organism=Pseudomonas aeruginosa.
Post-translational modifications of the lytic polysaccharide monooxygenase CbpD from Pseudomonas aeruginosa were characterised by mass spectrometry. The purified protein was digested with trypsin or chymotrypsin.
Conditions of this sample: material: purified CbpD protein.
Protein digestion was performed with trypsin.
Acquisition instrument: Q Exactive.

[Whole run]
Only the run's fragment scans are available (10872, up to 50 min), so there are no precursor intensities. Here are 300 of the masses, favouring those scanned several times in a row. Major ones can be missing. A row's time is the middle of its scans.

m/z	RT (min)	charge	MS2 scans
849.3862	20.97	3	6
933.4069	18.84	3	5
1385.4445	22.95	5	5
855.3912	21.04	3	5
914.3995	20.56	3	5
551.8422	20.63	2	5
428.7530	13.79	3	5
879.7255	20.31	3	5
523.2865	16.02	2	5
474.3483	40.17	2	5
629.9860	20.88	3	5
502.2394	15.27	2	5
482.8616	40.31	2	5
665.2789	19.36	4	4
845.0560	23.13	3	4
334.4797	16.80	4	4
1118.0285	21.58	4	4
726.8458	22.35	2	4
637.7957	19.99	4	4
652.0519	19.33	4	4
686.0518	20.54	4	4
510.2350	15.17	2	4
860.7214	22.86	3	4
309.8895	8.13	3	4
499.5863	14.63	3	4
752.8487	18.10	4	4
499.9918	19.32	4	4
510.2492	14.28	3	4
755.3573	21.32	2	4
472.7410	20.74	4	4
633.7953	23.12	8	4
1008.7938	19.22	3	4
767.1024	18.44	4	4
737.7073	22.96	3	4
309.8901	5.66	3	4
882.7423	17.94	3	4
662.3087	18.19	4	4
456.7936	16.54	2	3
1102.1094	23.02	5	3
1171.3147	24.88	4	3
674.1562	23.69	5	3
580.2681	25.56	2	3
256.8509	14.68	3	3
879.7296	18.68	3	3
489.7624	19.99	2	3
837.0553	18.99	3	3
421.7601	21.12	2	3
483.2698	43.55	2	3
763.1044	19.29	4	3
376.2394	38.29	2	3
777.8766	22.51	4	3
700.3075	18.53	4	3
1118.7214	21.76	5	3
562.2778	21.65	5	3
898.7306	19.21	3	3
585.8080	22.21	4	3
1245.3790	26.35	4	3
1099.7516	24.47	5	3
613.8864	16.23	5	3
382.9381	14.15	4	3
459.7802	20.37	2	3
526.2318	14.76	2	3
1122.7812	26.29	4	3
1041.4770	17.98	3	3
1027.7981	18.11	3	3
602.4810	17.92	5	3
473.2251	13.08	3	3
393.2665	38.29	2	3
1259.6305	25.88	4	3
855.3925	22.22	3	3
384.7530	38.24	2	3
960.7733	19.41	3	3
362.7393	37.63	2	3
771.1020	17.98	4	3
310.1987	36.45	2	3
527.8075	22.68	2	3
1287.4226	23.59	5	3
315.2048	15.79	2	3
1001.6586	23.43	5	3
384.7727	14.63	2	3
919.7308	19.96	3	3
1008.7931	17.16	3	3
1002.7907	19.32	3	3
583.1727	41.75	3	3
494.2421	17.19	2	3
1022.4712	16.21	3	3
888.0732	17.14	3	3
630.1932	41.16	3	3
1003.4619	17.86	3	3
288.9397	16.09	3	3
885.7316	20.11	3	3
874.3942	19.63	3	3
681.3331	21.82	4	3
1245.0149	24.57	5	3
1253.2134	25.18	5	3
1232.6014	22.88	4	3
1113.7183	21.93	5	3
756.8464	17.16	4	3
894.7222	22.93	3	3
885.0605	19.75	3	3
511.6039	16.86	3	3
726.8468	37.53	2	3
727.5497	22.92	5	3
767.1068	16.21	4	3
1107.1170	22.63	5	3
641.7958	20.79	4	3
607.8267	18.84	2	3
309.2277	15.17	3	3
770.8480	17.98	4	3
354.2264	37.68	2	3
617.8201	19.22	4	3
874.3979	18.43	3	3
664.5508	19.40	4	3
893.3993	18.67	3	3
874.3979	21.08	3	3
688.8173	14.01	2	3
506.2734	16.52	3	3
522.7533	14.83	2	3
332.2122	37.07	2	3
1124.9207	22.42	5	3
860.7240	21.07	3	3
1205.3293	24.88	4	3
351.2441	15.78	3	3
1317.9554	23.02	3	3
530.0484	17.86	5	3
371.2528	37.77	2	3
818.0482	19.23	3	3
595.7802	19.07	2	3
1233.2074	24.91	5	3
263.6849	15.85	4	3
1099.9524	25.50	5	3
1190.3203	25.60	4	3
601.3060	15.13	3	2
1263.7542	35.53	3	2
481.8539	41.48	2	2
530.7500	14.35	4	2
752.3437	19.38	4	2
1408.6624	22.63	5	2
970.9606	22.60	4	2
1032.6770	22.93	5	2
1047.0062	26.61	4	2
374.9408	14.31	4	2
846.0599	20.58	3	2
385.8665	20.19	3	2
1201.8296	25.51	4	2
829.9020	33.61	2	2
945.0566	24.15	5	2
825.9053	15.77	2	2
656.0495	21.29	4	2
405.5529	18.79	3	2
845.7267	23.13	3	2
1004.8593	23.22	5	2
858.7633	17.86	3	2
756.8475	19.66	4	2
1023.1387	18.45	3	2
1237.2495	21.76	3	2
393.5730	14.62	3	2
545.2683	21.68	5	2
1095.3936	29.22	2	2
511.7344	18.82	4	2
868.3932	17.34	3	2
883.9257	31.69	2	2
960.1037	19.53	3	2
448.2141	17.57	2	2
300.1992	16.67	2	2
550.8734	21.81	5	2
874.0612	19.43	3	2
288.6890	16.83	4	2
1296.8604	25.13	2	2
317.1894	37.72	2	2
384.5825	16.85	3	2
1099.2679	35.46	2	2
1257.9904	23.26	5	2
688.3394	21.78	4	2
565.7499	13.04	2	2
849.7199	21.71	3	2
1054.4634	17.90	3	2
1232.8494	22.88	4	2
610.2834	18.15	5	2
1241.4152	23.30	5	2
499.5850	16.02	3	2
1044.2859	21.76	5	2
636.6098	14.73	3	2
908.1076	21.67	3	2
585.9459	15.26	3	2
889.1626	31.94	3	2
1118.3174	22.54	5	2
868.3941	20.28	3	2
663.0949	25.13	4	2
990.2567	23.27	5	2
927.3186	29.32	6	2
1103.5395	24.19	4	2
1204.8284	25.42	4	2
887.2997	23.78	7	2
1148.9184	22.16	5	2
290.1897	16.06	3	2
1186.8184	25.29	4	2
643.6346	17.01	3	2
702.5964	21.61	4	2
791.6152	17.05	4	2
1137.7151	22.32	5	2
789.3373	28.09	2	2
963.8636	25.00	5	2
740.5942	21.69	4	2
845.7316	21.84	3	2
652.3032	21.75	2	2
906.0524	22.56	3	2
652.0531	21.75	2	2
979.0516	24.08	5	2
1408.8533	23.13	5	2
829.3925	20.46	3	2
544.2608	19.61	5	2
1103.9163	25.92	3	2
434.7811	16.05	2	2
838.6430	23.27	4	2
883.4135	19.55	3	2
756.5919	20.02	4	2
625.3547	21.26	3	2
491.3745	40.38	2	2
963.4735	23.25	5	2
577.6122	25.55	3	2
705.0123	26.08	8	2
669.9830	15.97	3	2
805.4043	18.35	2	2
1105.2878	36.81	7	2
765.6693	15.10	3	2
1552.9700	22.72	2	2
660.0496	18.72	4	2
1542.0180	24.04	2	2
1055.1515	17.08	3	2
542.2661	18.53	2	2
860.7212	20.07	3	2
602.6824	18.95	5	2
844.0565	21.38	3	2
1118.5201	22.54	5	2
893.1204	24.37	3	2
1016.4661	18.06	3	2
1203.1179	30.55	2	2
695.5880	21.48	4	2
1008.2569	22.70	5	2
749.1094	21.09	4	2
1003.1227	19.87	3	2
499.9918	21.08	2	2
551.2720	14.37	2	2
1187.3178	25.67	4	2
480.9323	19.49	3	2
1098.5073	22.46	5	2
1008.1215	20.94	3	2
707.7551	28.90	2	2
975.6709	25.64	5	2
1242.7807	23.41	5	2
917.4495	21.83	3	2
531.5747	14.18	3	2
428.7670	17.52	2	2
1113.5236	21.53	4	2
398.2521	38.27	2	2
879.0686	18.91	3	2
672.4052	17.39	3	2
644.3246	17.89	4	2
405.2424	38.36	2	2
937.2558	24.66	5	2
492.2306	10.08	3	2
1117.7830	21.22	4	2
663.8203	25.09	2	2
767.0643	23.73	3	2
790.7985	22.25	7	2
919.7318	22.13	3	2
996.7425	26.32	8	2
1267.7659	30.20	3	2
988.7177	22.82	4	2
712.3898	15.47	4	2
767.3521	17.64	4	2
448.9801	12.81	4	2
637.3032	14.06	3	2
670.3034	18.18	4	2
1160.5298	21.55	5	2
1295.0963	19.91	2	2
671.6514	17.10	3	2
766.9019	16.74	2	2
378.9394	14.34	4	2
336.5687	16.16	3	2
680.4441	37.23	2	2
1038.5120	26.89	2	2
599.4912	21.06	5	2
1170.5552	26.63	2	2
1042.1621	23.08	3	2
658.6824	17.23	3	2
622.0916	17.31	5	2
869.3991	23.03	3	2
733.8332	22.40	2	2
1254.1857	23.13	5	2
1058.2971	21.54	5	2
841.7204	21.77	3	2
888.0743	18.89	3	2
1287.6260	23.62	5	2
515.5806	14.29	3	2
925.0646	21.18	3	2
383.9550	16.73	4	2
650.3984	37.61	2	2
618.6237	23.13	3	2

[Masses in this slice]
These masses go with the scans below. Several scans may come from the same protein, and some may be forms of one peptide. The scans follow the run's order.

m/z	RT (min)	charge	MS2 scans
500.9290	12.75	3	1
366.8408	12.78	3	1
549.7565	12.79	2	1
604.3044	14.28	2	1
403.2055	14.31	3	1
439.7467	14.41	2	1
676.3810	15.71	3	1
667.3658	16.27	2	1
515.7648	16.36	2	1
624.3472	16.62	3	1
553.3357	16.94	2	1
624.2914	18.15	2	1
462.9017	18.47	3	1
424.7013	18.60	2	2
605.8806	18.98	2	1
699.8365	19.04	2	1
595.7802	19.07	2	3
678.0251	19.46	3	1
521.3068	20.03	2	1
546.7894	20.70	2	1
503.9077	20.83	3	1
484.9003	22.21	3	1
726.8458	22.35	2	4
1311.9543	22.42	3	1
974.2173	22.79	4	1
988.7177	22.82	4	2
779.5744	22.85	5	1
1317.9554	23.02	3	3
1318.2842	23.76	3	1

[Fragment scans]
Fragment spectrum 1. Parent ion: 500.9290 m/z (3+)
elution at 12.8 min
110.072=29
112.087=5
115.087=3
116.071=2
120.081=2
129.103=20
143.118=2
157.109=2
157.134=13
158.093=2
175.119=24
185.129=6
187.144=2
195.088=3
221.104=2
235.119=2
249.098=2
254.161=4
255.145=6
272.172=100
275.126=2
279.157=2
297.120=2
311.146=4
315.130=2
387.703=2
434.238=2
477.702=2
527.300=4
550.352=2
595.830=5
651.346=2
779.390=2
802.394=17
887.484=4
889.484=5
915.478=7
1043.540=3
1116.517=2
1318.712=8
Annotated peaks: 110.072 = imm. H | 112.087 = imm. R-NH3 | 157.109 = y1-H2O | 157.134 = a2 | 158.093 = y1-NH3 | 175.119 = y1 | 185.129 = b2 | 254.161 = y2-H2O | 255.145 = y2-NH3 | 272.172 = y2 | 315.130 = internal-QAD | 802.394 = b7 | 887.484 = a8 | 915.478 = b8 | 1043.540 = b9
Best candidate: IAQHTHNLQADPR [0.99]
Source protein: DUF2470 domain-containing protein (CAZ10_21385, A0A0C7CZM7)

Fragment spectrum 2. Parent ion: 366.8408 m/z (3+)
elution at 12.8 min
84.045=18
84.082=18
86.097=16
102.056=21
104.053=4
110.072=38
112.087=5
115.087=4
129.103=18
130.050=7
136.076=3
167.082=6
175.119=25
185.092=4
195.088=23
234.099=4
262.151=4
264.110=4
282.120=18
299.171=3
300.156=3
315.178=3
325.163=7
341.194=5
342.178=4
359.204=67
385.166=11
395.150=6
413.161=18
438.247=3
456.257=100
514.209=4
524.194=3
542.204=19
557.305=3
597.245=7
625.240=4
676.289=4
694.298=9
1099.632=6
Annotated peaks: 84.045 = imm. E-H2O | 102.056 = imm. E | 104.053 = imm. M | 110.072 = imm. H | 112.087 = imm. R-NH3 | 167.082 = internal-PS-H2O | 175.119 = y1 | 185.092 = internal-PS | 195.088 = b2 | 262.151 = y2 | 264.110 = b3-H2O | 282.120 = b3 | 341.194 = y3-H2O | 342.178 = y3-NH3 | 359.204 = y3 | 385.166 = a4 | 395.150 = b4-H2O | 413.161 = b4 | 438.247 = y4-H2O | 456.257 = y4 | 514.209 = a5 | 524.194 = b5-H2O | 542.204 = b5 | 557.305 = y5 | 625.240 = b6-H2O
Best candidate: HGSMETPPSR [0.90]
Source protein: Chitin-binding protein CbpD (cbpD, Q9I589) (or a close relative)

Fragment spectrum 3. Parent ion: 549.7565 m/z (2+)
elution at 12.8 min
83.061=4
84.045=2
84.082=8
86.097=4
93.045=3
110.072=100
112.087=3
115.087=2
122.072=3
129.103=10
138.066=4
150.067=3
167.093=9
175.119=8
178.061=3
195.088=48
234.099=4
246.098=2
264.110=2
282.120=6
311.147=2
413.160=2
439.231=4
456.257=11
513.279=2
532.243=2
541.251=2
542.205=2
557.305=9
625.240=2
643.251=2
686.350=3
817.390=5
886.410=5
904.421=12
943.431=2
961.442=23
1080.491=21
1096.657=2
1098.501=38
Same neutral mass as scan 2, at another charge and at about the same time. Recurring here: that scan's b2, b3, b4, b5, y1, y4 and y5.
Annotated peaks: 84.045 = imm. E-H2O | 110.072 = imm. H | 112.087 = imm. R-NH3 | 167.093 = a2 | 175.119 = y1 | 195.088 = b2 | 264.110 = b3-H2O | 282.120 = b3 | 413.160 = b4 | 439.231 = y4-NH3 | 456.257 = y4 | 542.205 = b5 | 557.305 = y5 | 625.240 = b6-H2O | 643.251 = b6 | 686.350 = y6 | 817.390 = y7 | 886.410 = y8-H2O | 904.421 = y8 | 943.431 = y9-H2O | 961.442 = y9 | 1098.501 = parent
Best candidate: HGSMETPPSR [0.99]
Source protein: Chitin-binding protein CbpD (cbpD, Q9I589) (or a close relative)

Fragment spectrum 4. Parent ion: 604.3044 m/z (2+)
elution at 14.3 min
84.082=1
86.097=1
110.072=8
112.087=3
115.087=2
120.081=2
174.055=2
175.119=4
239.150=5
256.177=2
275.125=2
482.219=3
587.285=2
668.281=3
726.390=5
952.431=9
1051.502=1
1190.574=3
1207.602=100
Annotated peaks: 112.087 = imm. R-NH3 | 120.081 = imm. F | 175.119 = y1 | 239.150 = b2-NH3 | 256.177 = b2 | 482.219 = y3 | 668.281 = y5 | 726.390 = b7 | 952.431 = y8 | 1207.602 = parent
Best candidate: VRGQVGEFC[+57.0215]R [0.90]
Source protein: Serine hydroxymethyltransferase 2 (glyA2, Q9I138)

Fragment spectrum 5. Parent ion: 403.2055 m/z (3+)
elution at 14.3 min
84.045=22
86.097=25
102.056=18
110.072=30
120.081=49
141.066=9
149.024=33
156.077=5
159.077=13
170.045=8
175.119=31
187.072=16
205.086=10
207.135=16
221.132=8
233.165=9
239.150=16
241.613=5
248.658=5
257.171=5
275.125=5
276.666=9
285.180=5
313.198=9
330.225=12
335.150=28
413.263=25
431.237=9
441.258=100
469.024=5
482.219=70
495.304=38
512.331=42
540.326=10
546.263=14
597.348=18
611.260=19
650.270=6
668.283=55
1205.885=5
The same neutral mass as scan 4, in a different charge state and at about the same time. Recurring here: that scan's y1, y3 and y5.
Annotated peaks: 84.045 = imm. E-H2O | 102.056 = imm. E | 120.081 = imm. F | 159.077 = internal-GE-CO | 175.119 = y1 | 187.072 = internal-GE | 221.132 = b4 2+ | 239.150 = b2-NH3 | 241.613 = y3 2+ | 313.198 = b3 | 335.150 = y2 | 413.263 = a4 | 441.258 = b4 | 482.219 = y3 | 512.331 = a5 | 540.326 = b5 | 546.263 = y9-NH3 2+ | 597.348 = b6 | 611.260 = y4 | 650.270 = y5-H2O | 668.283 = y5
Best candidate: VRGQVGEFC[+57.0215]R [0.99]
Source protein: Serine hydroxymethyltransferase 2 (glyA2, Q9I138)

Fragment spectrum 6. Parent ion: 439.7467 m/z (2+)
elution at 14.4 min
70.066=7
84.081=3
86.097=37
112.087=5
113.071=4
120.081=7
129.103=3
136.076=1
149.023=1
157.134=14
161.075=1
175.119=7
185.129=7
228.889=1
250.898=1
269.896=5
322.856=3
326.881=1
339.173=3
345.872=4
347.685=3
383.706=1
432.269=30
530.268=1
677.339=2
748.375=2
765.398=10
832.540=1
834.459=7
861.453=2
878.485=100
Annotated peaks: 86.097 = imm. L/I | 112.087 = imm. R-NH3 | 120.081 = imm. F | 157.134 = a2 | 175.119 = y1 | 185.129 = b2 | 339.173 = y5-NH3 2+ | 347.685 = y5 2+ | 432.269 = y3 | 530.268 = y4-NH3 | 677.339 = y5-NH3 | 748.375 = y6-NH3 | 765.398 = y6 | 878.485 = parent
Best candidate: LAFDRTR [0.95]
Source protein: Large ribosomal subunit protein bL17 (rplQ, O52761)

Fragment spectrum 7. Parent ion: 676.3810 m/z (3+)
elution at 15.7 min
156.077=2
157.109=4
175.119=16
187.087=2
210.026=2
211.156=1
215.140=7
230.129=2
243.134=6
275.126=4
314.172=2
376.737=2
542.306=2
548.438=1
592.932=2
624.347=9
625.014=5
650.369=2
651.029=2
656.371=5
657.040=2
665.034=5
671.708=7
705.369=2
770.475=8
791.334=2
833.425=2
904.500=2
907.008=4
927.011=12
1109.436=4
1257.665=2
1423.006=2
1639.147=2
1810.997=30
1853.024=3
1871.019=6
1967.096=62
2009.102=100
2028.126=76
Annotated peaks: 157.109 = y1-H2O | 175.119 = y1 | 376.737 = y6-H2O 2+ | 542.306 = b6 | 624.347 = y17 3+ | 705.369 = b7 | 770.475 = y6 | 833.425 = b8 | 927.011 = b17 2+ | 1257.665 = b12 | 1853.024 = b17 | 1871.019 = y17
Best candidate: RVGGATYQVPVEVRPSRR [0.90]
Source protein: Small ribosomal subunit protein uS7 (rpsG, Q9HWD1)

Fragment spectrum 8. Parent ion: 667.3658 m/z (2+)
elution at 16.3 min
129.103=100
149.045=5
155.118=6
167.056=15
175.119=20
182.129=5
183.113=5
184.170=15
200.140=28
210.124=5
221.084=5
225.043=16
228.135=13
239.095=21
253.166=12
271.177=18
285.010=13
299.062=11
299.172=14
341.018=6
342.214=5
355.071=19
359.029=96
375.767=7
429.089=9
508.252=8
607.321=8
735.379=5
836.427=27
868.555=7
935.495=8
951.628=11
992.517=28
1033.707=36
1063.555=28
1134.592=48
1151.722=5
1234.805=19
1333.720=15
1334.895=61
Annotated peaks: 175.119 = y1 | 182.129 = b2-H2O | 183.113 = b2-NH3 | 200.140 = b2 | 228.135 = internal-AGV | 253.166 = b3-H2O | 271.177 = b3 | 299.172 = internal-QVA | 342.214 = b4 | 508.252 = y4 | 607.321 = y5 | 735.379 = y6 | 836.427 = y7 | 935.495 = y8 | 992.517 = y9 | 1063.555 = y10 | 1134.592 = y11 | 1333.720 = parent
Best candidate: AKAAGVTQVAFDR [0.99]
Source protein: Large ribosomal subunit protein uL18 (rplR, Q9HWF1)

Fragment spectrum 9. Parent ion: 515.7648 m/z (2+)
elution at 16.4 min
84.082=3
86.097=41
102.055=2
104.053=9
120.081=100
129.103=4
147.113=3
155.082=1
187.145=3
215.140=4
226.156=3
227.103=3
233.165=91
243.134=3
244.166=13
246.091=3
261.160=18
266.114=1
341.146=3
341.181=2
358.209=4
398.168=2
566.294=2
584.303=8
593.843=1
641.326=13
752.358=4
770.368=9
Annotated peaks: 84.082 = imm. K-NH3 | 86.097 = imm. L/I | 102.055 = imm. E | 120.081 = imm. F | 129.103 = y1-H2O | 147.113 = y1 | 155.082 = internal-GP | 215.140 = internal-LE-CO | 226.156 = y2-H2O | 227.103 = internal-PE | 233.165 = a2 | 243.134 = internal-LE | 244.166 = y2 | 261.160 = b2 | 341.146 = internal-PEN | 341.181 = y3-NH3 | 358.209 = y3 | 398.168 = internal-GPEN | 566.294 = y5-H2O | 584.303 = y5 | 641.326 = y6 | 752.358 = y7-H2O | 770.368 = y7
Best candidate: FLEGPENPK [0.99]
Source protein: Chitin-binding protein CbpD (cbpD, Q9I589) (or a close relative)

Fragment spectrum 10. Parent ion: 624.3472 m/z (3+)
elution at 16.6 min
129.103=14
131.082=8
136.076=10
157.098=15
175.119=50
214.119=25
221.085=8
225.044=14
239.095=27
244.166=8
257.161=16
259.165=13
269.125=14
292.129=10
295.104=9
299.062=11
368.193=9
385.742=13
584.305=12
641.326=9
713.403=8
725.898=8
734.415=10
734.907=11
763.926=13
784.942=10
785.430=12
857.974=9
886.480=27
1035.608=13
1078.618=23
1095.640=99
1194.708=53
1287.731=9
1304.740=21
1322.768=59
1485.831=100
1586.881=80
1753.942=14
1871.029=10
Annotated peaks: 129.103 = a2 | 136.076 = imm. Y | 157.098 = b2 | 175.119 = y1 | 214.119 = b3 | 292.129 = internal-YQ | 368.193 = b5-H2O | 385.742 = y6 2+ | 734.415 = y12-H2O 2+ | 734.907 = y12-NH3 2+ | 784.942 = y13-H2O 2+ | 785.430 = y13-NH3 2+ | 857.974 = y15 2+ | 886.480 = y16 2+ | 1078.618 = y9-NH3 | 1095.640 = y9 | 1194.708 = y10 | 1322.768 = y11 | 1485.831 = y12 | 1586.881 = y13 | 1753.942 = y16-H2O | 1871.029 = parent
Best candidate: VGGATYQVPVEVRPSRR [0.99]
Source protein: Small ribosomal subunit protein uS7 (rpsG, Q9HWD1)

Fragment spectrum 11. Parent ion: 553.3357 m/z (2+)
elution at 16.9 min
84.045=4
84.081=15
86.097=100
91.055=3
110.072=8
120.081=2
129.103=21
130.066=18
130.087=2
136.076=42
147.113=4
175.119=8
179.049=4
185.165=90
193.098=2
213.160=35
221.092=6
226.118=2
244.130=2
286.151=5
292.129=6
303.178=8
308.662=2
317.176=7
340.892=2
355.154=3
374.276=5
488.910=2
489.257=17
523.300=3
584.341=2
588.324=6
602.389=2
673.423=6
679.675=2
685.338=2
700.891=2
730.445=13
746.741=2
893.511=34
Annotated peaks: 84.081 = imm. K-NH3 | 86.097 = imm. L/I | 129.103 = y1-H2O | 130.087 = y1-NH3 | 136.076 = imm. Y | 147.113 = y1 | 185.165 = a2 | 193.098 = internal-YG-CO | 213.160 = b2 | 221.092 = internal-YG | 244.130 = internal-DK | 292.129 = internal-YGA | 374.276 = y3 | 602.389 = y5 | 673.423 = y6 | 730.445 = y7 | 893.511 = y8
Best candidate: IVYGALDKVK [0.99]
Source protein: Small ribosomal subunit protein uS7 (rpsG, Q9HWD1)

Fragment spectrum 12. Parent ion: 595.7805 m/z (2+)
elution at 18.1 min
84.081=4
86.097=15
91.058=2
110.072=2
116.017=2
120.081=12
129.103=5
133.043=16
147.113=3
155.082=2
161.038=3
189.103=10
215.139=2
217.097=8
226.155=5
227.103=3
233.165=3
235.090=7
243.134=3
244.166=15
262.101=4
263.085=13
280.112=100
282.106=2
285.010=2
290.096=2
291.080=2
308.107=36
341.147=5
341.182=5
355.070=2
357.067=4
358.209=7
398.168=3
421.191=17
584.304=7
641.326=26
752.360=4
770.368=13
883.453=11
Relative to scan 9, the neutral mass is about 160.03 Da heavier. Shared peaks include scan 9's y1, y2, y3, y5, y6 and y7. Moved by the same mass: scan 9's b2 to 421.191 (b3 here).
Annotated peaks: 84.081 = imm. K-NH3 | 86.097 = imm. L/I | 120.081 = imm. F | 129.103 = y1-H2O | 133.043 = a1 | 147.113 = y1 | 155.082 = internal-GP | 215.139 = internal-LE-CO | 226.155 = y2-H2O | 227.103 = internal-PE | 243.134 = internal-LE | 244.166 = y2 | 280.112 = a2 | 290.096 = b2-H2O | 308.107 = b2 | 341.147 = internal-PEN | 341.182 = y3-NH3 | 358.209 = y3 | 398.168 = internal-GPEN | 421.191 = b3 | 584.304 = y5 | 641.326 = y6 | 752.360 = y7-H2O | 770.368 = y7 | 883.453 = y8
Best candidate: C[+57.0215]FLEGPENPK [0.99]
Source protein: Chitin-binding protein CbpD (cbpD, Q9I589) (or a close relative)

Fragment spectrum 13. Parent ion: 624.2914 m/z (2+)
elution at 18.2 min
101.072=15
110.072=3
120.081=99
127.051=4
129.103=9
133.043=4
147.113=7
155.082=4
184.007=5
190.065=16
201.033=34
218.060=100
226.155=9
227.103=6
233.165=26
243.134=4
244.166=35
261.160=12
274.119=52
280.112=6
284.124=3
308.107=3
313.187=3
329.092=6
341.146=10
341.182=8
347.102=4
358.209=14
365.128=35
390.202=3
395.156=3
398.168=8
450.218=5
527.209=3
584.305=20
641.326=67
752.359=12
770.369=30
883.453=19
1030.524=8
Against scan 12, this peptide measures about 57.02 Da heavier. Recurring here: scan 12's y1, y2, y3, y5, y6, y7 and y8. Shifted by that mass: scan 12's b2 to 365.128 (b3 here).
Annotated peaks: 120.081 = imm. F | 129.103 = y1-H2O | 133.043 = imm. C(cam) | 147.113 = y1 | 155.082 = internal-GP | 190.065 = a2 | 218.060 = b2 | 226.155 = y2-H2O | 227.103 = internal-PE | 233.165 = internal-FL-CO | 243.134 = internal-LE | 244.166 = y2 | 261.160 = internal-FL | 280.112 = internal-C[+57.0215]F-CO | 284.124 = internal-EGP | 308.107 = internal-C[+57.0215]F | 341.146 = internal-PEN | 341.182 = y3-NH3 | 358.209 = y3 | 365.128 = b3 | 390.202 = internal-FLE | 398.168 = internal-GPEN | 584.305 = y5 | 641.326 = y6 | 752.359 = y7-H2O | 770.369 = y7 | 883.453 = y8 | 1030.524 = y9
Best candidate: GC[+57.0215]FLEGPENPK [0.99]
Source protein: Chitin-binding protein CbpD (cbpD, Q9I589) (or a close relative)

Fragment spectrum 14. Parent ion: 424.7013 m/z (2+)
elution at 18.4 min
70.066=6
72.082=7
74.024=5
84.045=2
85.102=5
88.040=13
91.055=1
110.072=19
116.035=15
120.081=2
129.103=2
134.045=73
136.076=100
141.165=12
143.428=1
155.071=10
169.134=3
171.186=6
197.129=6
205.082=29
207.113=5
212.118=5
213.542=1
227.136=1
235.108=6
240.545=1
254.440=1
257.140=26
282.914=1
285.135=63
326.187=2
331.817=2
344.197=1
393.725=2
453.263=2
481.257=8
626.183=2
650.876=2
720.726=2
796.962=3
Annotated peaks: 70.066 = imm. P | 72.082 = imm. V | 88.040 = imm. D | 110.072 = imm. H | 116.035 = y1-H2O | 120.081 = imm. F | 134.045 = y1 | 136.076 = imm. Y | 169.134 = internal-PV-CO | 197.129 = internal-PV | 205.082 = y2 | 207.113 = internal-YA-CO | 235.108 = internal-YA | 257.140 = a2 | 285.135 = b2 | 344.197 = internal-FPV | 453.263 = a4 | 481.257 = b4
Best candidate: HFPVYAD [0.85]; or anything else [0.15]
Source protein: Serine hydroxymethyltransferase 2 (glyA2, Q9I138)

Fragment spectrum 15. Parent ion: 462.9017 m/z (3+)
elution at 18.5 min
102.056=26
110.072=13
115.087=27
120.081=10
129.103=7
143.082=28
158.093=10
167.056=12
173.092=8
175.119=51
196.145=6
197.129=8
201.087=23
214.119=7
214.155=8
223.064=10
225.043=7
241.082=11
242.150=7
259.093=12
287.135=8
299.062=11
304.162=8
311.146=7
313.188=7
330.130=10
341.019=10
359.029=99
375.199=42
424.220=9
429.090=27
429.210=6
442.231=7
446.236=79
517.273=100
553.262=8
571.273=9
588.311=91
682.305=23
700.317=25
Annotated peaks: 102.056 = imm. E | 115.087 = internal-AA-CO | 143.082 = internal-AA | 158.093 = y1-NH3 | 173.092 = internal-AE-CO | 175.119 = y1 | 201.087 = internal-AE | 214.119 = internal-AAA | 214.155 = a2 | 241.082 = internal-EE-H2O | 242.150 = b2 | 259.093 = internal-EE | 287.135 = y2-NH3 | 304.162 = y2 | 313.188 = b3 | 330.130 = internal-AEE | 375.199 = y3 | 424.220 = b4-H2O | 429.210 = y4-NH3 | 442.231 = b4 | 446.236 = y4 | 517.273 = y5 | 553.262 = b5-H2O | 571.273 = b5 | 588.311 = y6 | 682.305 = b6-H2O | 700.317 = b6
Best candidate: QLAEEEVAAAAER [0.99]
Source protein: DUF2470 domain-containing protein (CAZ10_21385, A0A0C7CZM7)

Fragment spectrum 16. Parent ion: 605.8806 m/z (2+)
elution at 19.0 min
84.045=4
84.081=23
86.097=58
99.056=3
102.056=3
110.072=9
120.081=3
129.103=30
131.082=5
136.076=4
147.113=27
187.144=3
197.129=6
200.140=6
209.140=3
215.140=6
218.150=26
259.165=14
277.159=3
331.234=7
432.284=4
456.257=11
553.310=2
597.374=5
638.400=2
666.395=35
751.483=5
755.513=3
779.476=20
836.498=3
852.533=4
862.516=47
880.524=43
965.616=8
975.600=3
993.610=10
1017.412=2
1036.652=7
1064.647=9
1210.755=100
Annotated peaks: 84.045 = imm. E-H2O | 84.081 = imm. K-NH3 | 86.097 = imm. L/I | 102.056 = imm. E | 129.103 = y1-H2O | 147.113 = y1 | 187.144 = internal-IT-CO | 197.129 = internal-IT-H2O | 200.140 = y2-H2O | 215.140 = internal-IT | 218.150 = y2 | 277.159 = b5 2+ | 331.234 = y3 | 432.284 = y4 | 456.257 = b4 | 553.310 = b5 | 638.400 = a6 | 666.395 = b6 | 751.483 = a7 | 779.476 = b7 | 852.533 = a8 | 862.516 = b8-H2O | 880.524 = b8 | 965.616 = a9 | 975.600 = b9-H2O | 993.610 = b9 | 1036.652 = a10 | 1064.647 = b10 | 1210.755 = parent
Best candidate: RVAEPLITLAK [0.99]
Source protein: Large ribosomal subunit protein bL17 (rplQ, O52761)

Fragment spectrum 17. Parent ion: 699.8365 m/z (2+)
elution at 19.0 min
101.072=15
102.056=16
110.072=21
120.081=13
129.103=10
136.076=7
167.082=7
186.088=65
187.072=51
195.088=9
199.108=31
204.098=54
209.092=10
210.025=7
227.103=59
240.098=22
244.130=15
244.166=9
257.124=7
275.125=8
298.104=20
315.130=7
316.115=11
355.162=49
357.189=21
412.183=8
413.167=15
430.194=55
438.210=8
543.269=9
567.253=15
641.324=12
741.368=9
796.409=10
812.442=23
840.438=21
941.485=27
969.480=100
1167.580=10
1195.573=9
Annotated peaks: 101.072 = imm. Q | 102.056 = imm. E | 186.088 = y2-H2O | 187.072 = y2-NH3 | 199.108 = internal-PT | 204.098 = y2 | 209.092 = internal-EP-H2O | 227.103 = internal-EP | 315.130 = y3-H2O | 316.115 = y3-NH3 | 355.162 = internal-PEQ | 357.189 = b3 | 412.183 = y4-H2O | 413.167 = y4-NH3 | 430.194 = y4 | 543.269 = b4 | 741.368 = b6 | 812.442 = a7 | 840.438 = b7 | 941.485 = a8 | 969.480 = b8 | 1167.580 = a10 | 1195.573 = b10
Best candidate: AERWPTVEPEQG [0.99]
Source protein: DUF2470 domain-containing protein (CAZ10_21385, A0A0C7CZM7)

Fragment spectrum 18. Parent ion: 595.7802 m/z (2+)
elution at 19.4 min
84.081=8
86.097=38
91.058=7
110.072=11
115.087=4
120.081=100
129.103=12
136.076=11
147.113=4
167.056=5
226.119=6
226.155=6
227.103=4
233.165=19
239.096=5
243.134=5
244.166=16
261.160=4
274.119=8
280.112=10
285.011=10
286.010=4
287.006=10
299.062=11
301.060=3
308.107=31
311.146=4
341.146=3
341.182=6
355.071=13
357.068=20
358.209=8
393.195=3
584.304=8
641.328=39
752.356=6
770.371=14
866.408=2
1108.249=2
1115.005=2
The same precursor as scan 12. The peaks in common include that scan's b2, y1, y2, y3, y5, y6 and y7.
Annotated peaks: 84.081 = imm. K-NH3 | 86.097 = imm. L/I | 120.081 = imm. F | 129.103 = y1-H2O | 147.113 = y1 | 226.155 = y2-H2O | 227.103 = internal-PE | 233.165 = internal-FL-CO | 243.134 = internal-LE | 244.166 = y2 | 261.160 = internal-FL | 280.112 = a2 | 308.107 = b2 | 341.146 = internal-PEN | 341.182 = y3-NH3 | 358.209 = y3 | 393.195 = a3 | 584.304 = y5 | 641.328 = y6 | 752.356 = y7-H2O | 770.371 = y7
Best candidate: C[+57.0215]FLEGPENPK [0.99]
Source protein: Chitin-binding protein CbpD (cbpD, Q9I589) (or a close relative)

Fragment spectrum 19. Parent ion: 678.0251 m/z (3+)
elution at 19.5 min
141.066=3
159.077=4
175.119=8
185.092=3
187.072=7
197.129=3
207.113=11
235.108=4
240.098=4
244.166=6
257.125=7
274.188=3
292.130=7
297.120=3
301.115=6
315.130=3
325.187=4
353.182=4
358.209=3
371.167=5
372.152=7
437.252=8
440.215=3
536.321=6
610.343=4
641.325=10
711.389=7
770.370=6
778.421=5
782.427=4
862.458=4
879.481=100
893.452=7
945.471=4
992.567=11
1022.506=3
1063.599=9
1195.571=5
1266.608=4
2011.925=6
Annotated peaks: 159.077 = a2 | 175.119 = y1 | 187.072 = b2 | 257.125 = internal-QGA | 297.120 = b3-H2O | 301.115 = internal-DGQ | 315.130 = b3 | 372.152 = b4 | 610.343 = y5 | 711.389 = y6 | 782.427 = y7 | 862.458 = y8-NH3 | 879.481 = y8 | 992.567 = y9 | 1063.599 = y10
Best candidate: GEQGALLDGQALPATGHQIR [0.99]
Source protein: Phosphoribosylglycinamide formyltransferase (purN, A0A071L5M9)

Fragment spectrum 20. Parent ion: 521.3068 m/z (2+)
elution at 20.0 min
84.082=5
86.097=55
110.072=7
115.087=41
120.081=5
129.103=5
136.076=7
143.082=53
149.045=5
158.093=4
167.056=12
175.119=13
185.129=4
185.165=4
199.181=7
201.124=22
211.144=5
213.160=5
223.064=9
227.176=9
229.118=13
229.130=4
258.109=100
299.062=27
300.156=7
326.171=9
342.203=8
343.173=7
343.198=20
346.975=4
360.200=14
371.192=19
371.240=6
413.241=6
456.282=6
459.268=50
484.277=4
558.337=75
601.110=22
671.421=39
Annotated peaks: 86.097 = imm. L/I | 115.087 = a2 | 143.082 = b2 | 158.093 = y1-NH3 | 175.119 = y1 | 185.165 = internal-LV-CO | 199.181 = internal-LL-CO | 201.124 = internal-DL-CO | 213.160 = internal-LV | 227.176 = internal-LL | 229.118 = internal-DL | 229.130 = y2-NH3 | 258.109 = b3 | 300.156 = internal-ADL | 342.203 = internal-DLL | 343.173 = y3-NH3 | 343.198 = a4 | 360.200 = y3 | 371.192 = b4 | 413.241 = internal-ADLL | 456.282 = a5 | 459.268 = y4 | 484.277 = b5 | 558.337 = y5 | 671.421 = y6
Best candidate: AADLLVVNAR [0.99]
Source protein: Amidohydrolase family protein (GNQ20_00805, A0A6A9JXE1)

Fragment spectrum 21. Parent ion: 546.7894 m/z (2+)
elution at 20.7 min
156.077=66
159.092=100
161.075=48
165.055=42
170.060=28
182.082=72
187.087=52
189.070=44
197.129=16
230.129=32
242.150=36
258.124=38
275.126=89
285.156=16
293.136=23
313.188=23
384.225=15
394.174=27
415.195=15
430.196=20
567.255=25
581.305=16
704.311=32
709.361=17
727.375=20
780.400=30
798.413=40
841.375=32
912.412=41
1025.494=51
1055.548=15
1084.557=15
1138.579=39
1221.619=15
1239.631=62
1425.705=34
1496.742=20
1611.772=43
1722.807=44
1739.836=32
Annotated peaks: 182.082 = y1 | 242.150 = b3 | 313.188 = b4 | 384.225 = b5 | 581.305 = b8-H2O | 727.375 = b9 | 798.413 = b10
Best candidate: AAVAAGGTQALY [0.99]
Source protein: Chitin-binding protein CbpD (cbpD, Q9I589) (or a close relative)

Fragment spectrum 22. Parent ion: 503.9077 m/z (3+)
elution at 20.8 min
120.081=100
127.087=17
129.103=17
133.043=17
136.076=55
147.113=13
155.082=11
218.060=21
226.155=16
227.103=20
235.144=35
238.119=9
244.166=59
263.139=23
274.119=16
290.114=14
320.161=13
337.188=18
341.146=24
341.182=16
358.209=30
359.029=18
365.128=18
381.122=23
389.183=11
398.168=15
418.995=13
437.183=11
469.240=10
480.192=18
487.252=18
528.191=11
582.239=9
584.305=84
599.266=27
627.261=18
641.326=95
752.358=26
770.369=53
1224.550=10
Against scan 13, this peptide measures about 262.13 Da heavier. Shared peaks include that scan's y1, y2, y3, y5, y6 and y7. Shifted by that mass: that scan's b2 to 480.192 (b4 here), b3 to 627.261 (b5 here).
Annotated peaks: 120.081 = imm. F | 127.087 = internal-GP-CO | 129.103 = y1-H2O | 133.043 = imm. C(cam) | 136.076 = imm. Y | 147.113 = y1 | 155.082 = internal-GP | 218.060 = internal-GC[+57.0215] | 226.155 = y2-H2O | 227.103 = internal-PE | 235.144 = a2 | 244.166 = y2 | 263.139 = b2 | 320.161 = b3 | 341.146 = internal-PEN | 341.182 = y3-NH3 | 358.209 = y3 | 365.128 = internal-GC[+57.0215]F | 381.122 = internal-YGC[+57.0215] | 398.168 = internal-GPEN | 469.240 = y4-H2O | 480.192 = b4 | 487.252 = y4 | 528.191 = internal-YGC[+57.0215]F | 584.305 = y5 | 599.266 = a5 | 627.261 = b5 | 641.326 = y6 | 752.358 = y7-H2O | 770.369 = y7
Best candidate: VYGC[+57.0215]FLEGPENPK [0.99]
Source protein: Chitin-binding protein CbpD (cbpD, Q9I589) (or a close relative)

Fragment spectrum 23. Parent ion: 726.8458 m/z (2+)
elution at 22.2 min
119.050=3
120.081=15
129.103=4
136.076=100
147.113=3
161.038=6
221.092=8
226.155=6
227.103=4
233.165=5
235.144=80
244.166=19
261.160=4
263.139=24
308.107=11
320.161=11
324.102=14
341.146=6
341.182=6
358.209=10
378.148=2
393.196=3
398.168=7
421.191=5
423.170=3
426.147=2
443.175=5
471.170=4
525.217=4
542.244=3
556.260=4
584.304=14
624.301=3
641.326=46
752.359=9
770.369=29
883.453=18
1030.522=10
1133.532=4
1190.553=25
Compared with scan 22, this peptide measures about 57.02 Da lighter. The peaks in common include that scan's b2, b3, y1, y2, y3, y5, y6 and y7. Moved by the same mass: that scan's b4 to 423.170.
Annotated peaks: 120.081 = imm. F | 129.103 = y1-H2O | 136.076 = imm. Y | 147.113 = y1 | 161.038 = internal-GC | 221.092 = internal-YG | 226.155 = y2-H2O | 227.103 = internal-PE | 233.165 = internal-FL-CO | 235.144 = a2 | 244.166 = y2 | 261.160 = internal-FL | 263.139 = b2 | 308.107 = internal-GCF | 320.161 = b3 | 324.102 = internal-YGC | 341.146 = internal-PEN | 341.182 = y3-NH3 | 358.209 = y3 | 398.168 = internal-GPEN | 421.191 = internal-GCFL | 423.170 = b4 | 471.170 = internal-YGCF | 584.304 = y5 | 624.301 = y6-NH3 | 641.326 = y6 | 752.359 = y7-H2O | 770.369 = y7 | 883.453 = y8 | 1030.522 = y9 | 1133.532 = y10 | 1190.553 = y11
Best candidate: VYGCFLEGPENPK [0.99]
Source protein: Chitin-binding protein CbpD (cbpD, Q9I589) (or a close relative)

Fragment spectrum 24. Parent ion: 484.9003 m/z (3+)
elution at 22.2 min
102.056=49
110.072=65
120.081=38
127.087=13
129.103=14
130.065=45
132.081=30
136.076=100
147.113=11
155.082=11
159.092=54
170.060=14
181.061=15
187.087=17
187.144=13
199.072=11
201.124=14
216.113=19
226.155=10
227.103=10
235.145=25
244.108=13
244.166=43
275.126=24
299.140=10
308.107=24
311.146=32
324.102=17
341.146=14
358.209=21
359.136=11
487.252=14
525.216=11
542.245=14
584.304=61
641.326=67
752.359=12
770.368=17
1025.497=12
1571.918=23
The same neutral mass as scan 23, in a different charge state and at about the same time. Recurring here: scan 23's y1, y2, y3, y5, y6 and y7.
Annotated peaks: 102.056 = imm. E | 120.081 = imm. F | 127.087 = internal-GP-CO | 129.103 = y1-H2O | 136.076 = imm. Y | 147.113 = y1 | 155.082 = internal-GP | 226.155 = y2-H2O | 227.103 = internal-PE | 235.145 = a2 | 244.166 = y2 | 308.107 = internal-GCF | 324.102 = internal-YGC | 341.146 = internal-PEN | 358.209 = y3 | 487.252 = y4 | 584.304 = y5 | 641.326 = y6 | 752.359 = y7-H2O | 770.368 = y7
Best candidate: VYGCFLEGPENPK [0.99]
Source protein: Chitin-binding protein CbpD (cbpD, Q9I589) (or a close relative)

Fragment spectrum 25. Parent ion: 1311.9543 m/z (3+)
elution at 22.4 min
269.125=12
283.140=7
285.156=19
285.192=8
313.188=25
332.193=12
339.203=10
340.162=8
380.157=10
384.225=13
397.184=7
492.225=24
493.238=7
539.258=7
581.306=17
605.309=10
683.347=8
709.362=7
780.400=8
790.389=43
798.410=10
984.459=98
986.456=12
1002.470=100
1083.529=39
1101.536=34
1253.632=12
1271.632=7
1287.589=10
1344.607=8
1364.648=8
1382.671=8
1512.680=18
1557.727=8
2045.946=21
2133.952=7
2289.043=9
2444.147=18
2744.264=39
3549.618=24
Annotated peaks: 285.192 = a4 | 313.188 = b4 | 332.193 = y4 | 384.225 = b5 | 492.225 = y5 | 581.306 = b8-H2O | 605.309 = y6 | 709.362 = b9-H2O | 780.400 = b10-H2O | 790.389 = y8 | 798.410 = b10 | 984.459 = y10-H2O | 986.456 = y20-H2O 2+ | 1002.470 = y10 | 1083.529 = y11-H2O | 1101.536 = y11 | 1253.632 = y13-H2O | 1271.632 = y13 | 1382.671 = y14 | 2289.043 = y23
Best candidate: AAVAAGGTQALYDWNGVNQGNANGNHQ[-17.0265]AVVPDGQLC[+57.0215]GAGK [0.30]; or anything else [0.70]
Source protein: Chitin-binding protein CbpD (cbpD, Q9I589) (or a close relative), if the peptide is right

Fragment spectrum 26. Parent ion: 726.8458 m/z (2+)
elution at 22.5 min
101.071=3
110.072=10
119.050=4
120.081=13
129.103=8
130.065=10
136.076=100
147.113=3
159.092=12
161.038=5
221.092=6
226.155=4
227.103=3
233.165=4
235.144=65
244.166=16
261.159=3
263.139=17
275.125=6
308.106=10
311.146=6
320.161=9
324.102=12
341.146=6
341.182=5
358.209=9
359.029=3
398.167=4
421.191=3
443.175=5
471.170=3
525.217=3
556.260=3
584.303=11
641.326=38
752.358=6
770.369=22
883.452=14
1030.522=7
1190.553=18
The same precursor as scan 23 and at about the same time. Recurring here: that scan's y2, y3, y5, y6, y7, y8, y9 and y11.
Annotated peaks: 120.081 = imm. F | 129.103 = y1-H2O | 136.076 = imm. Y | 147.113 = y1 | 161.038 = internal-GC | 221.092 = internal-YG | 226.155 = y2-H2O | 227.103 = internal-PE | 233.165 = internal-FL-CO | 235.144 = a2 | 244.166 = y2 | 261.159 = internal-FL | 263.139 = b2 | 308.106 = internal-GCF | 320.161 = b3 | 324.102 = internal-YGC | 341.146 = internal-PEN | 341.182 = y3-NH3 | 358.209 = y3 | 398.167 = internal-GPEN | 421.191 = internal-GCFL | 471.170 = internal-YGCF | 584.303 = y5 | 641.326 = y6 | 752.358 = y7-H2O | 770.369 = y7 | 883.452 = y8 | 1030.522 = y9 | 1190.553 = y11
Best candidate: VYGCFLEGPENPK [0.99]
Source protein: Chitin-binding protein CbpD (cbpD, Q9I589) (or a close relative)

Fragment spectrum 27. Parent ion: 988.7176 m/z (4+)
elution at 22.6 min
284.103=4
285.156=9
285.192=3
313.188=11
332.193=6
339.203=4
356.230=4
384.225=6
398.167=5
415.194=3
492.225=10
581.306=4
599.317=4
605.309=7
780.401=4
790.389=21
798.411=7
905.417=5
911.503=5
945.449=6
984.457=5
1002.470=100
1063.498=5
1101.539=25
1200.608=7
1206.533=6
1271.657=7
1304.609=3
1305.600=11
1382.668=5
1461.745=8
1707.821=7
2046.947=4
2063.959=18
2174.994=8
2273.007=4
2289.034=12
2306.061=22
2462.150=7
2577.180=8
Against scan 21, the neutral mass is about 2859.28 Da heavier. Shared peaks include scan 21's b4, b5 and b10.
Annotated peaks: 285.192 = a4 | 313.188 = b4 | 332.193 = y4 | 356.230 = a5 | 384.225 = b5 | 398.167 = internal-PDGQ | 492.225 = y5 | 581.306 = b8-H2O | 599.317 = b8 | 605.309 = y6 | 780.401 = b10-H2O | 790.389 = y8 | 798.411 = b10 | 905.417 = y9 | 911.503 = b11 | 984.457 = parent-NH3 4+ | 1002.470 = y10 | 1101.539 = y11 | 1200.608 = y12 | 1382.668 = y14-NH3 | 1707.821 = y17 | 2046.947 = y21-NH3 | 2063.959 = y21 | 2174.994 = y22-NH3 | 2289.034 = y23-NH3 | 2306.061 = y23 | 2462.150 = y25 | 2577.180 = y26
Best candidate: AAVAAGGTQALYDWN[+0.9840]GVNQGNANGNHQAVVPDGQLC[+57.0215]GAGK [0.60]; or AAVAAGGTQALYDWNGVNQGNAN[+0.9840]GNHQAVVPDGQLC[+57.0215]GAGK [0.15]; or AAVAAGGTQALYDWNGVN[+0.9840]QGNANGNHQAVVPDGQLC[+57.0215]GAGK [0.05]; or anything else [0.20]
Source protein: Chitin-binding protein CbpD (cbpD, Q9I589) (or a close relative), if the peptide is right

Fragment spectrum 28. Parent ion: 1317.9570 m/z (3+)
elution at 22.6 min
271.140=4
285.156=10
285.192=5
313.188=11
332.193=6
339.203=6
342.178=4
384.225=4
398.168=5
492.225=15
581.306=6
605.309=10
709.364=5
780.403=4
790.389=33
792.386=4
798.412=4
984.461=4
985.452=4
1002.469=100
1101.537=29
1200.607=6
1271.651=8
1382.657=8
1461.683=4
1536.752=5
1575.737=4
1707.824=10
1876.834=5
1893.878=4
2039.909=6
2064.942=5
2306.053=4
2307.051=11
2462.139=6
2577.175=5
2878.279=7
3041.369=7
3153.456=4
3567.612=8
Relative to scan 21, the neutral mass is about 2859.28 Da heavier. Shared peaks include that scan's b4, b5 and b10. Moved by the same mass: scan 21's y1 to 3041.369 (y29 here).
Annotated peaks: 271.140 = internal-NGV | 285.192 = a4 | 313.188 = b4 | 332.193 = y4 | 342.178 = internal-VNQ | 384.225 = b5 | 398.168 = internal-PDGQ | 492.225 = y5 | 581.306 = b8-H2O | 605.309 = y6 | 709.364 = b9-H2O | 780.403 = b10-H2O | 790.389 = y8 | 798.412 = b10 | 984.461 = y10-H2O | 1002.469 = y10 | 1101.537 = y11 | 1200.607 = y12 | 1271.651 = y13 | 1536.752 = y15 | 1707.824 = y17 | 1893.878 = y19 | 2064.942 = y21 | 2307.051 = y23 | 2577.175 = y26 | 2878.279 = y28 | 3041.369 = y29
Best candidate: AAVAAGGTQALYDWNGVNQGNAN[+0.9840]GNHQAVVPDGQLC[+57.0215]GAGK [0.80]; or anything else [0.20]
Source protein: Chitin-binding protein CbpD (cbpD, Q9I589) (or a close relative), if the peptide is right

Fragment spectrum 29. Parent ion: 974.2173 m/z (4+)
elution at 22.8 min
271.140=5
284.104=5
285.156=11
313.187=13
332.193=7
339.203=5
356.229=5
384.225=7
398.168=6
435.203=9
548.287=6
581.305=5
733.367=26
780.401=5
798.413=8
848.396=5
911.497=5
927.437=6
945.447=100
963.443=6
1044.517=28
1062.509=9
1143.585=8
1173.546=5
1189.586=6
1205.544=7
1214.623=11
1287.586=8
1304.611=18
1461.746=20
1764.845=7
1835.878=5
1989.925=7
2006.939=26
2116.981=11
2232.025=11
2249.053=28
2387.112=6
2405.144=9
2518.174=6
Relative to scan 21, this peptide measures about 2801.28 Da heavier. The peaks in common include that scan's b4, b5 and b10.
Annotated peaks: 271.140 = internal-NGV | 313.187 = b4 | 332.193 = y4 | 356.229 = a5 | 384.225 = b5 | 398.168 = internal-PDGQ | 435.203 = y5 | 548.287 = y6 | 581.305 = b8-H2O | 733.367 = y8 | 780.401 = b10-H2O | 798.413 = b10 | 848.396 = y9 | 911.497 = b11 | 927.437 = y10-H2O | 945.447 = y10 | 1044.517 = y11 | 1143.585 = y12 | 1189.586 = b13 | 1214.623 = y13 | 1764.845 = y18 | 1835.878 = y19 | 1989.925 = y21-NH3 | 2006.939 = y21 | 2116.981 = y22-H2O | 2232.025 = y23-NH3 | 2249.053 = y23 | 2387.112 = y25-H2O | 2405.144 = y25
Best candidate: AAVAAGGTQALYDWNGVNQGNANGNHQAVVPDGQLCGAGK [0.90]
Source protein: Chitin-binding protein CbpD (cbpD, Q9I589) (or a close relative)

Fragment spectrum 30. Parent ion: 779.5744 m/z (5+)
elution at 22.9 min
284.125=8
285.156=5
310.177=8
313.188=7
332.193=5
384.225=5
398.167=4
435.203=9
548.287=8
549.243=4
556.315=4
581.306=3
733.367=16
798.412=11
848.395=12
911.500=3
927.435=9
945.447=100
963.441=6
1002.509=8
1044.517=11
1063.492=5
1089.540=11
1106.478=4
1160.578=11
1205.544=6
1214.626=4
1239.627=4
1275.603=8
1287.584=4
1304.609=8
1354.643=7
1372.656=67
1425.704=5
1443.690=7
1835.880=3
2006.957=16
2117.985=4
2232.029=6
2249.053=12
Same neutral mass as scan 29, in a different charge state and at about the same time. Shared peaks include that scan's y8, y9, y10, y11, y13, y19, y21 and y23.
Annotated peaks: 313.188 = b4 | 332.193 = y4 | 384.225 = b5 | 398.167 = internal-PDGQ | 435.203 = y5 | 548.287 = y6 | 581.306 = b8-H2O | 733.367 = y8 | 798.412 = b10 | 848.395 = y9 | 911.500 = b11 | 927.435 = y10-H2O | 945.447 = y10 | 1044.517 = y11 | 1214.626 = y13 | 1835.880 = y19 | 2006.957 = y21 | 2117.985 = y22-NH3 | 2232.029 = y23-NH3 | 2249.053 = y23
Best candidate: AAVAAGGTQALYDWNGVNQGNANGNHQAVVPDGQLCGAGK [0.90]
Source protein: Chitin-binding protein CbpD (cbpD, Q9I589) (or a close relative)

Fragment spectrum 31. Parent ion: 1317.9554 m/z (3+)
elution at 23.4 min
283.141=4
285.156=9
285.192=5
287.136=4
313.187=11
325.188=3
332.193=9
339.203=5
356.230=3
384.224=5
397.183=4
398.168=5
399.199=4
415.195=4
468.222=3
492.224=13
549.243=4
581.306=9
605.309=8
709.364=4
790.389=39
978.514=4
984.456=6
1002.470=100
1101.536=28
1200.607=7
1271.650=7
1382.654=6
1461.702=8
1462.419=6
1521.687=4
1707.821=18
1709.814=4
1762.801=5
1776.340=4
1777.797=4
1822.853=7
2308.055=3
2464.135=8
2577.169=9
Against scan 29, the neutral mass is about 58.00 Da heavier. Shared peaks include that scan's b4, b5 and y4. Moved by the same mass: scan 29's y18 to 1822.853.
Annotated peaks: 285.192 = a4 | 287.136 = internal-GTQ | 313.187 = b4 | 332.193 = y4 | 356.230 = a5 | 384.224 = b5 | 398.168 = internal-PDGQ | 399.199 = internal-GVNQ | 492.224 = y5 | 581.306 = b8-H2O | 605.309 = y6 | 709.364 = b9-H2O | 790.389 = y8 | 984.456 = y10-H2O | 1002.470 = y10 | 1101.536 = y11 | 1200.607 = y12 | 1271.650 = y13 | 1707.821 = y17 | 1822.853 = y18 | 2577.169 = y26
Best candidate: AAVAAGGTQALYDWNGVNQGNAN[+0.9840]GNHQAVVPDGQLC[+57.0215]GAGK [0.80]; or anything else [0.20]
Source protein: Chitin-binding protein CbpD (cbpD, Q9I589) (or a close relative), if the peptide is right

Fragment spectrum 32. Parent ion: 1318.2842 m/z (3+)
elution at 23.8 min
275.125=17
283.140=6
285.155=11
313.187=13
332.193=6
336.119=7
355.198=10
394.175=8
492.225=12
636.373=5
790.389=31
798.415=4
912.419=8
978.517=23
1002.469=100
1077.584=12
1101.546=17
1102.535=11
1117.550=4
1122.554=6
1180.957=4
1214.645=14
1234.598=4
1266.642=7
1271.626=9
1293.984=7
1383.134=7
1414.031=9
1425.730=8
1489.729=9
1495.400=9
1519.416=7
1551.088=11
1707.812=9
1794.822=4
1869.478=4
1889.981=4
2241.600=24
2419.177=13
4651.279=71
Annotated peaks: 313.187 = b4 | 332.193 = y4 | 492.225 = y5 | 790.389 = y8 | 798.415 = b10 | 1002.469 = y10 | 1101.546 = y11 | 1271.626 = y13 | 1489.729 = b15 | 1707.812 = y17
Best candidate: AAVAAGGTQALYDWNGVNQGNAN[+0.9840]GNHQAVVPDGQLC[+57.0215]GAGK with an M+1 precursor [0.50]; or AAVAAGGTQALYDWN[+0.9840]GVNQGNANGNHQAVVPDGQLC[+57.0215]GAGK with an M+1 precursor [0.20]; or AAVAAGGTQALYDWNGVNQGN[+0.9840]ANGNHQAVVPDGQLC[+57.0215]GAGK with an M+1 precursor [0.05]; or AAVAAGGTQALYDWNGVN[+0.9840]QGNANGNHQAVVPDGQLC[+57.0215]GAGK with an M+1 precursor [0.05]; or anything else [0.20]
Source protein: Chitin-binding protein CbpD (cbpD, Q9I589) (or a close relative)

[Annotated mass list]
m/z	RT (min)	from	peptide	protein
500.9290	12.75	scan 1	IAQHTHNLQADPR	DUF2470 domain-containing protein (A0A0C7CZM7)
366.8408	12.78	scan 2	HGSMETPPSR	cbpD (or a close relative)
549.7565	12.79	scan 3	HGSMETPPSR	cbpD (or a close relative)
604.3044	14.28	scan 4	VRGQVGEFC[+57.0215]R	glyA2
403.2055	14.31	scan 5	VRGQVGEFC[+57.0215]R	glyA2
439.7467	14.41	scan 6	LAFDRTR	rplQ
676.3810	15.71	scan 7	RVGGATYQVPVEVRPSRR	rpsG
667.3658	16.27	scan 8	AKAAGVTQVAFDR	rplR
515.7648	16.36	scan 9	FLEGPENPK	cbpD (or a close relative)
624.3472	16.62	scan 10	VGGATYQVPVEVRPSRR	rpsG
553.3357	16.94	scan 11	IVYGALDKVK	rpsG
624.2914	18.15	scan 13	GC[+57.0215]FLEGPENPK	cbpD (or a close relative)
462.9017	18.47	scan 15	QLAEEEVAAAAER	DUF2470 domain-containing protein (A0A0C7CZM7)
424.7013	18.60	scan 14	HFPVYAD	glyA2
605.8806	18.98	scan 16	RVAEPLITLAK	rplQ
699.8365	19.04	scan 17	AERWPTVEPEQG	DUF2470 domain-containing protein (A0A0C7CZM7)
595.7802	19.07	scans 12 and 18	C[+57.0215]FLEGPENPK	cbpD (or a close relative)
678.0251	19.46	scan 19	GEQGALLDGQALPATGHQIR	purN
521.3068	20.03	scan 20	AADLLVVNAR	Amidohydrolase family protein (A0A6A9JXE1)
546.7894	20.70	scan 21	AAVAAGGTQALY	cbpD (or a close relative)
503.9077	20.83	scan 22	VYGC[+57.0215]FLEGPENPK	cbpD (or a close relative)
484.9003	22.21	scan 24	VYGCFLEGPENPK	cbpD (or a close relative)
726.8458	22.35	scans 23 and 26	VYGCFLEGPENPK	cbpD (or a close relative)
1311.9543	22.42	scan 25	AAVAAGGTQALYDWNGVNQGNANGNHQ[-17.0265]AVVPDGQLC[+57.0215]GAGK (only a guess)	cbpD (or a close relative), if the peptide is right
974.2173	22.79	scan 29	AAVAAGGTQALYDWNGVNQGNANGNHQAVVPDGQLCGAGK	cbpD (or a close relative)
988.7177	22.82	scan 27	AAVAAGGTQALYDWN[+0.9840]GVNQGNANGNHQAVVPDGQLC[+57.0215]GAGK (uncertain)	cbpD (or a close relative), if the peptide is right
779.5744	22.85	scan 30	AAVAAGGTQALYDWNGVNQGNANGNHQAVVPDGQLCGAGK	cbpD (or a close relative)
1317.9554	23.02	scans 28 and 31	AAVAAGGTQALYDWNGVNQGNAN[+0.9840]GNHQAVVPDGQLC[+57.0215]GAGK (uncertain)	cbpD (or a close relative), if the peptide is right
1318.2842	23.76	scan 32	AAVAAGGTQALYDWNGVNQGNAN[+0.9840]GNHQAVVPDGQLC[+57.0215]GAGK with an M+1 precursor (uncertain)	cbpD (or a close relative)

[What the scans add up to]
- Scans 1, 15 and 17: 3 peptides of DUF2470 domain-containing protein (CAZ10_21385, A0A0C7CZM7). These scans cover residues 54-66, 93-105 and 233-244 of its 244 residues.
- Scans 2, 3, 9, 12, 13, 18, 21, 22, 23, 24, 26, 29, 30 and 32: 7 peptides of Chitin-binding protein CbpD (cbpD, Q9I589). These scans cover residues 26-48 and 54-93 of its 389 residues. Each could also come from a close relative. Scans 25, 27, 28 and 31 may belong here too.
- Scans 4, 5 and 14: 2 peptides of Serine hydroxymethyltransferase 2 (glyA2, Q9I138). These scans cover residues 402-418 of its 418 residues.
- Scans 6 and 16: 2 peptides of Large ribosomal subunit protein bL17 (rplQ, O52761). These scans cover residues 46-56 and 65-71 of its 129 residues.
- Scans 7, 10 and 11: 3 peptides of Small ribosomal subunit protein uS7 (rpsG, Q9HWD1). These scans cover residues 42-51 and 79-96 of its 156 residues.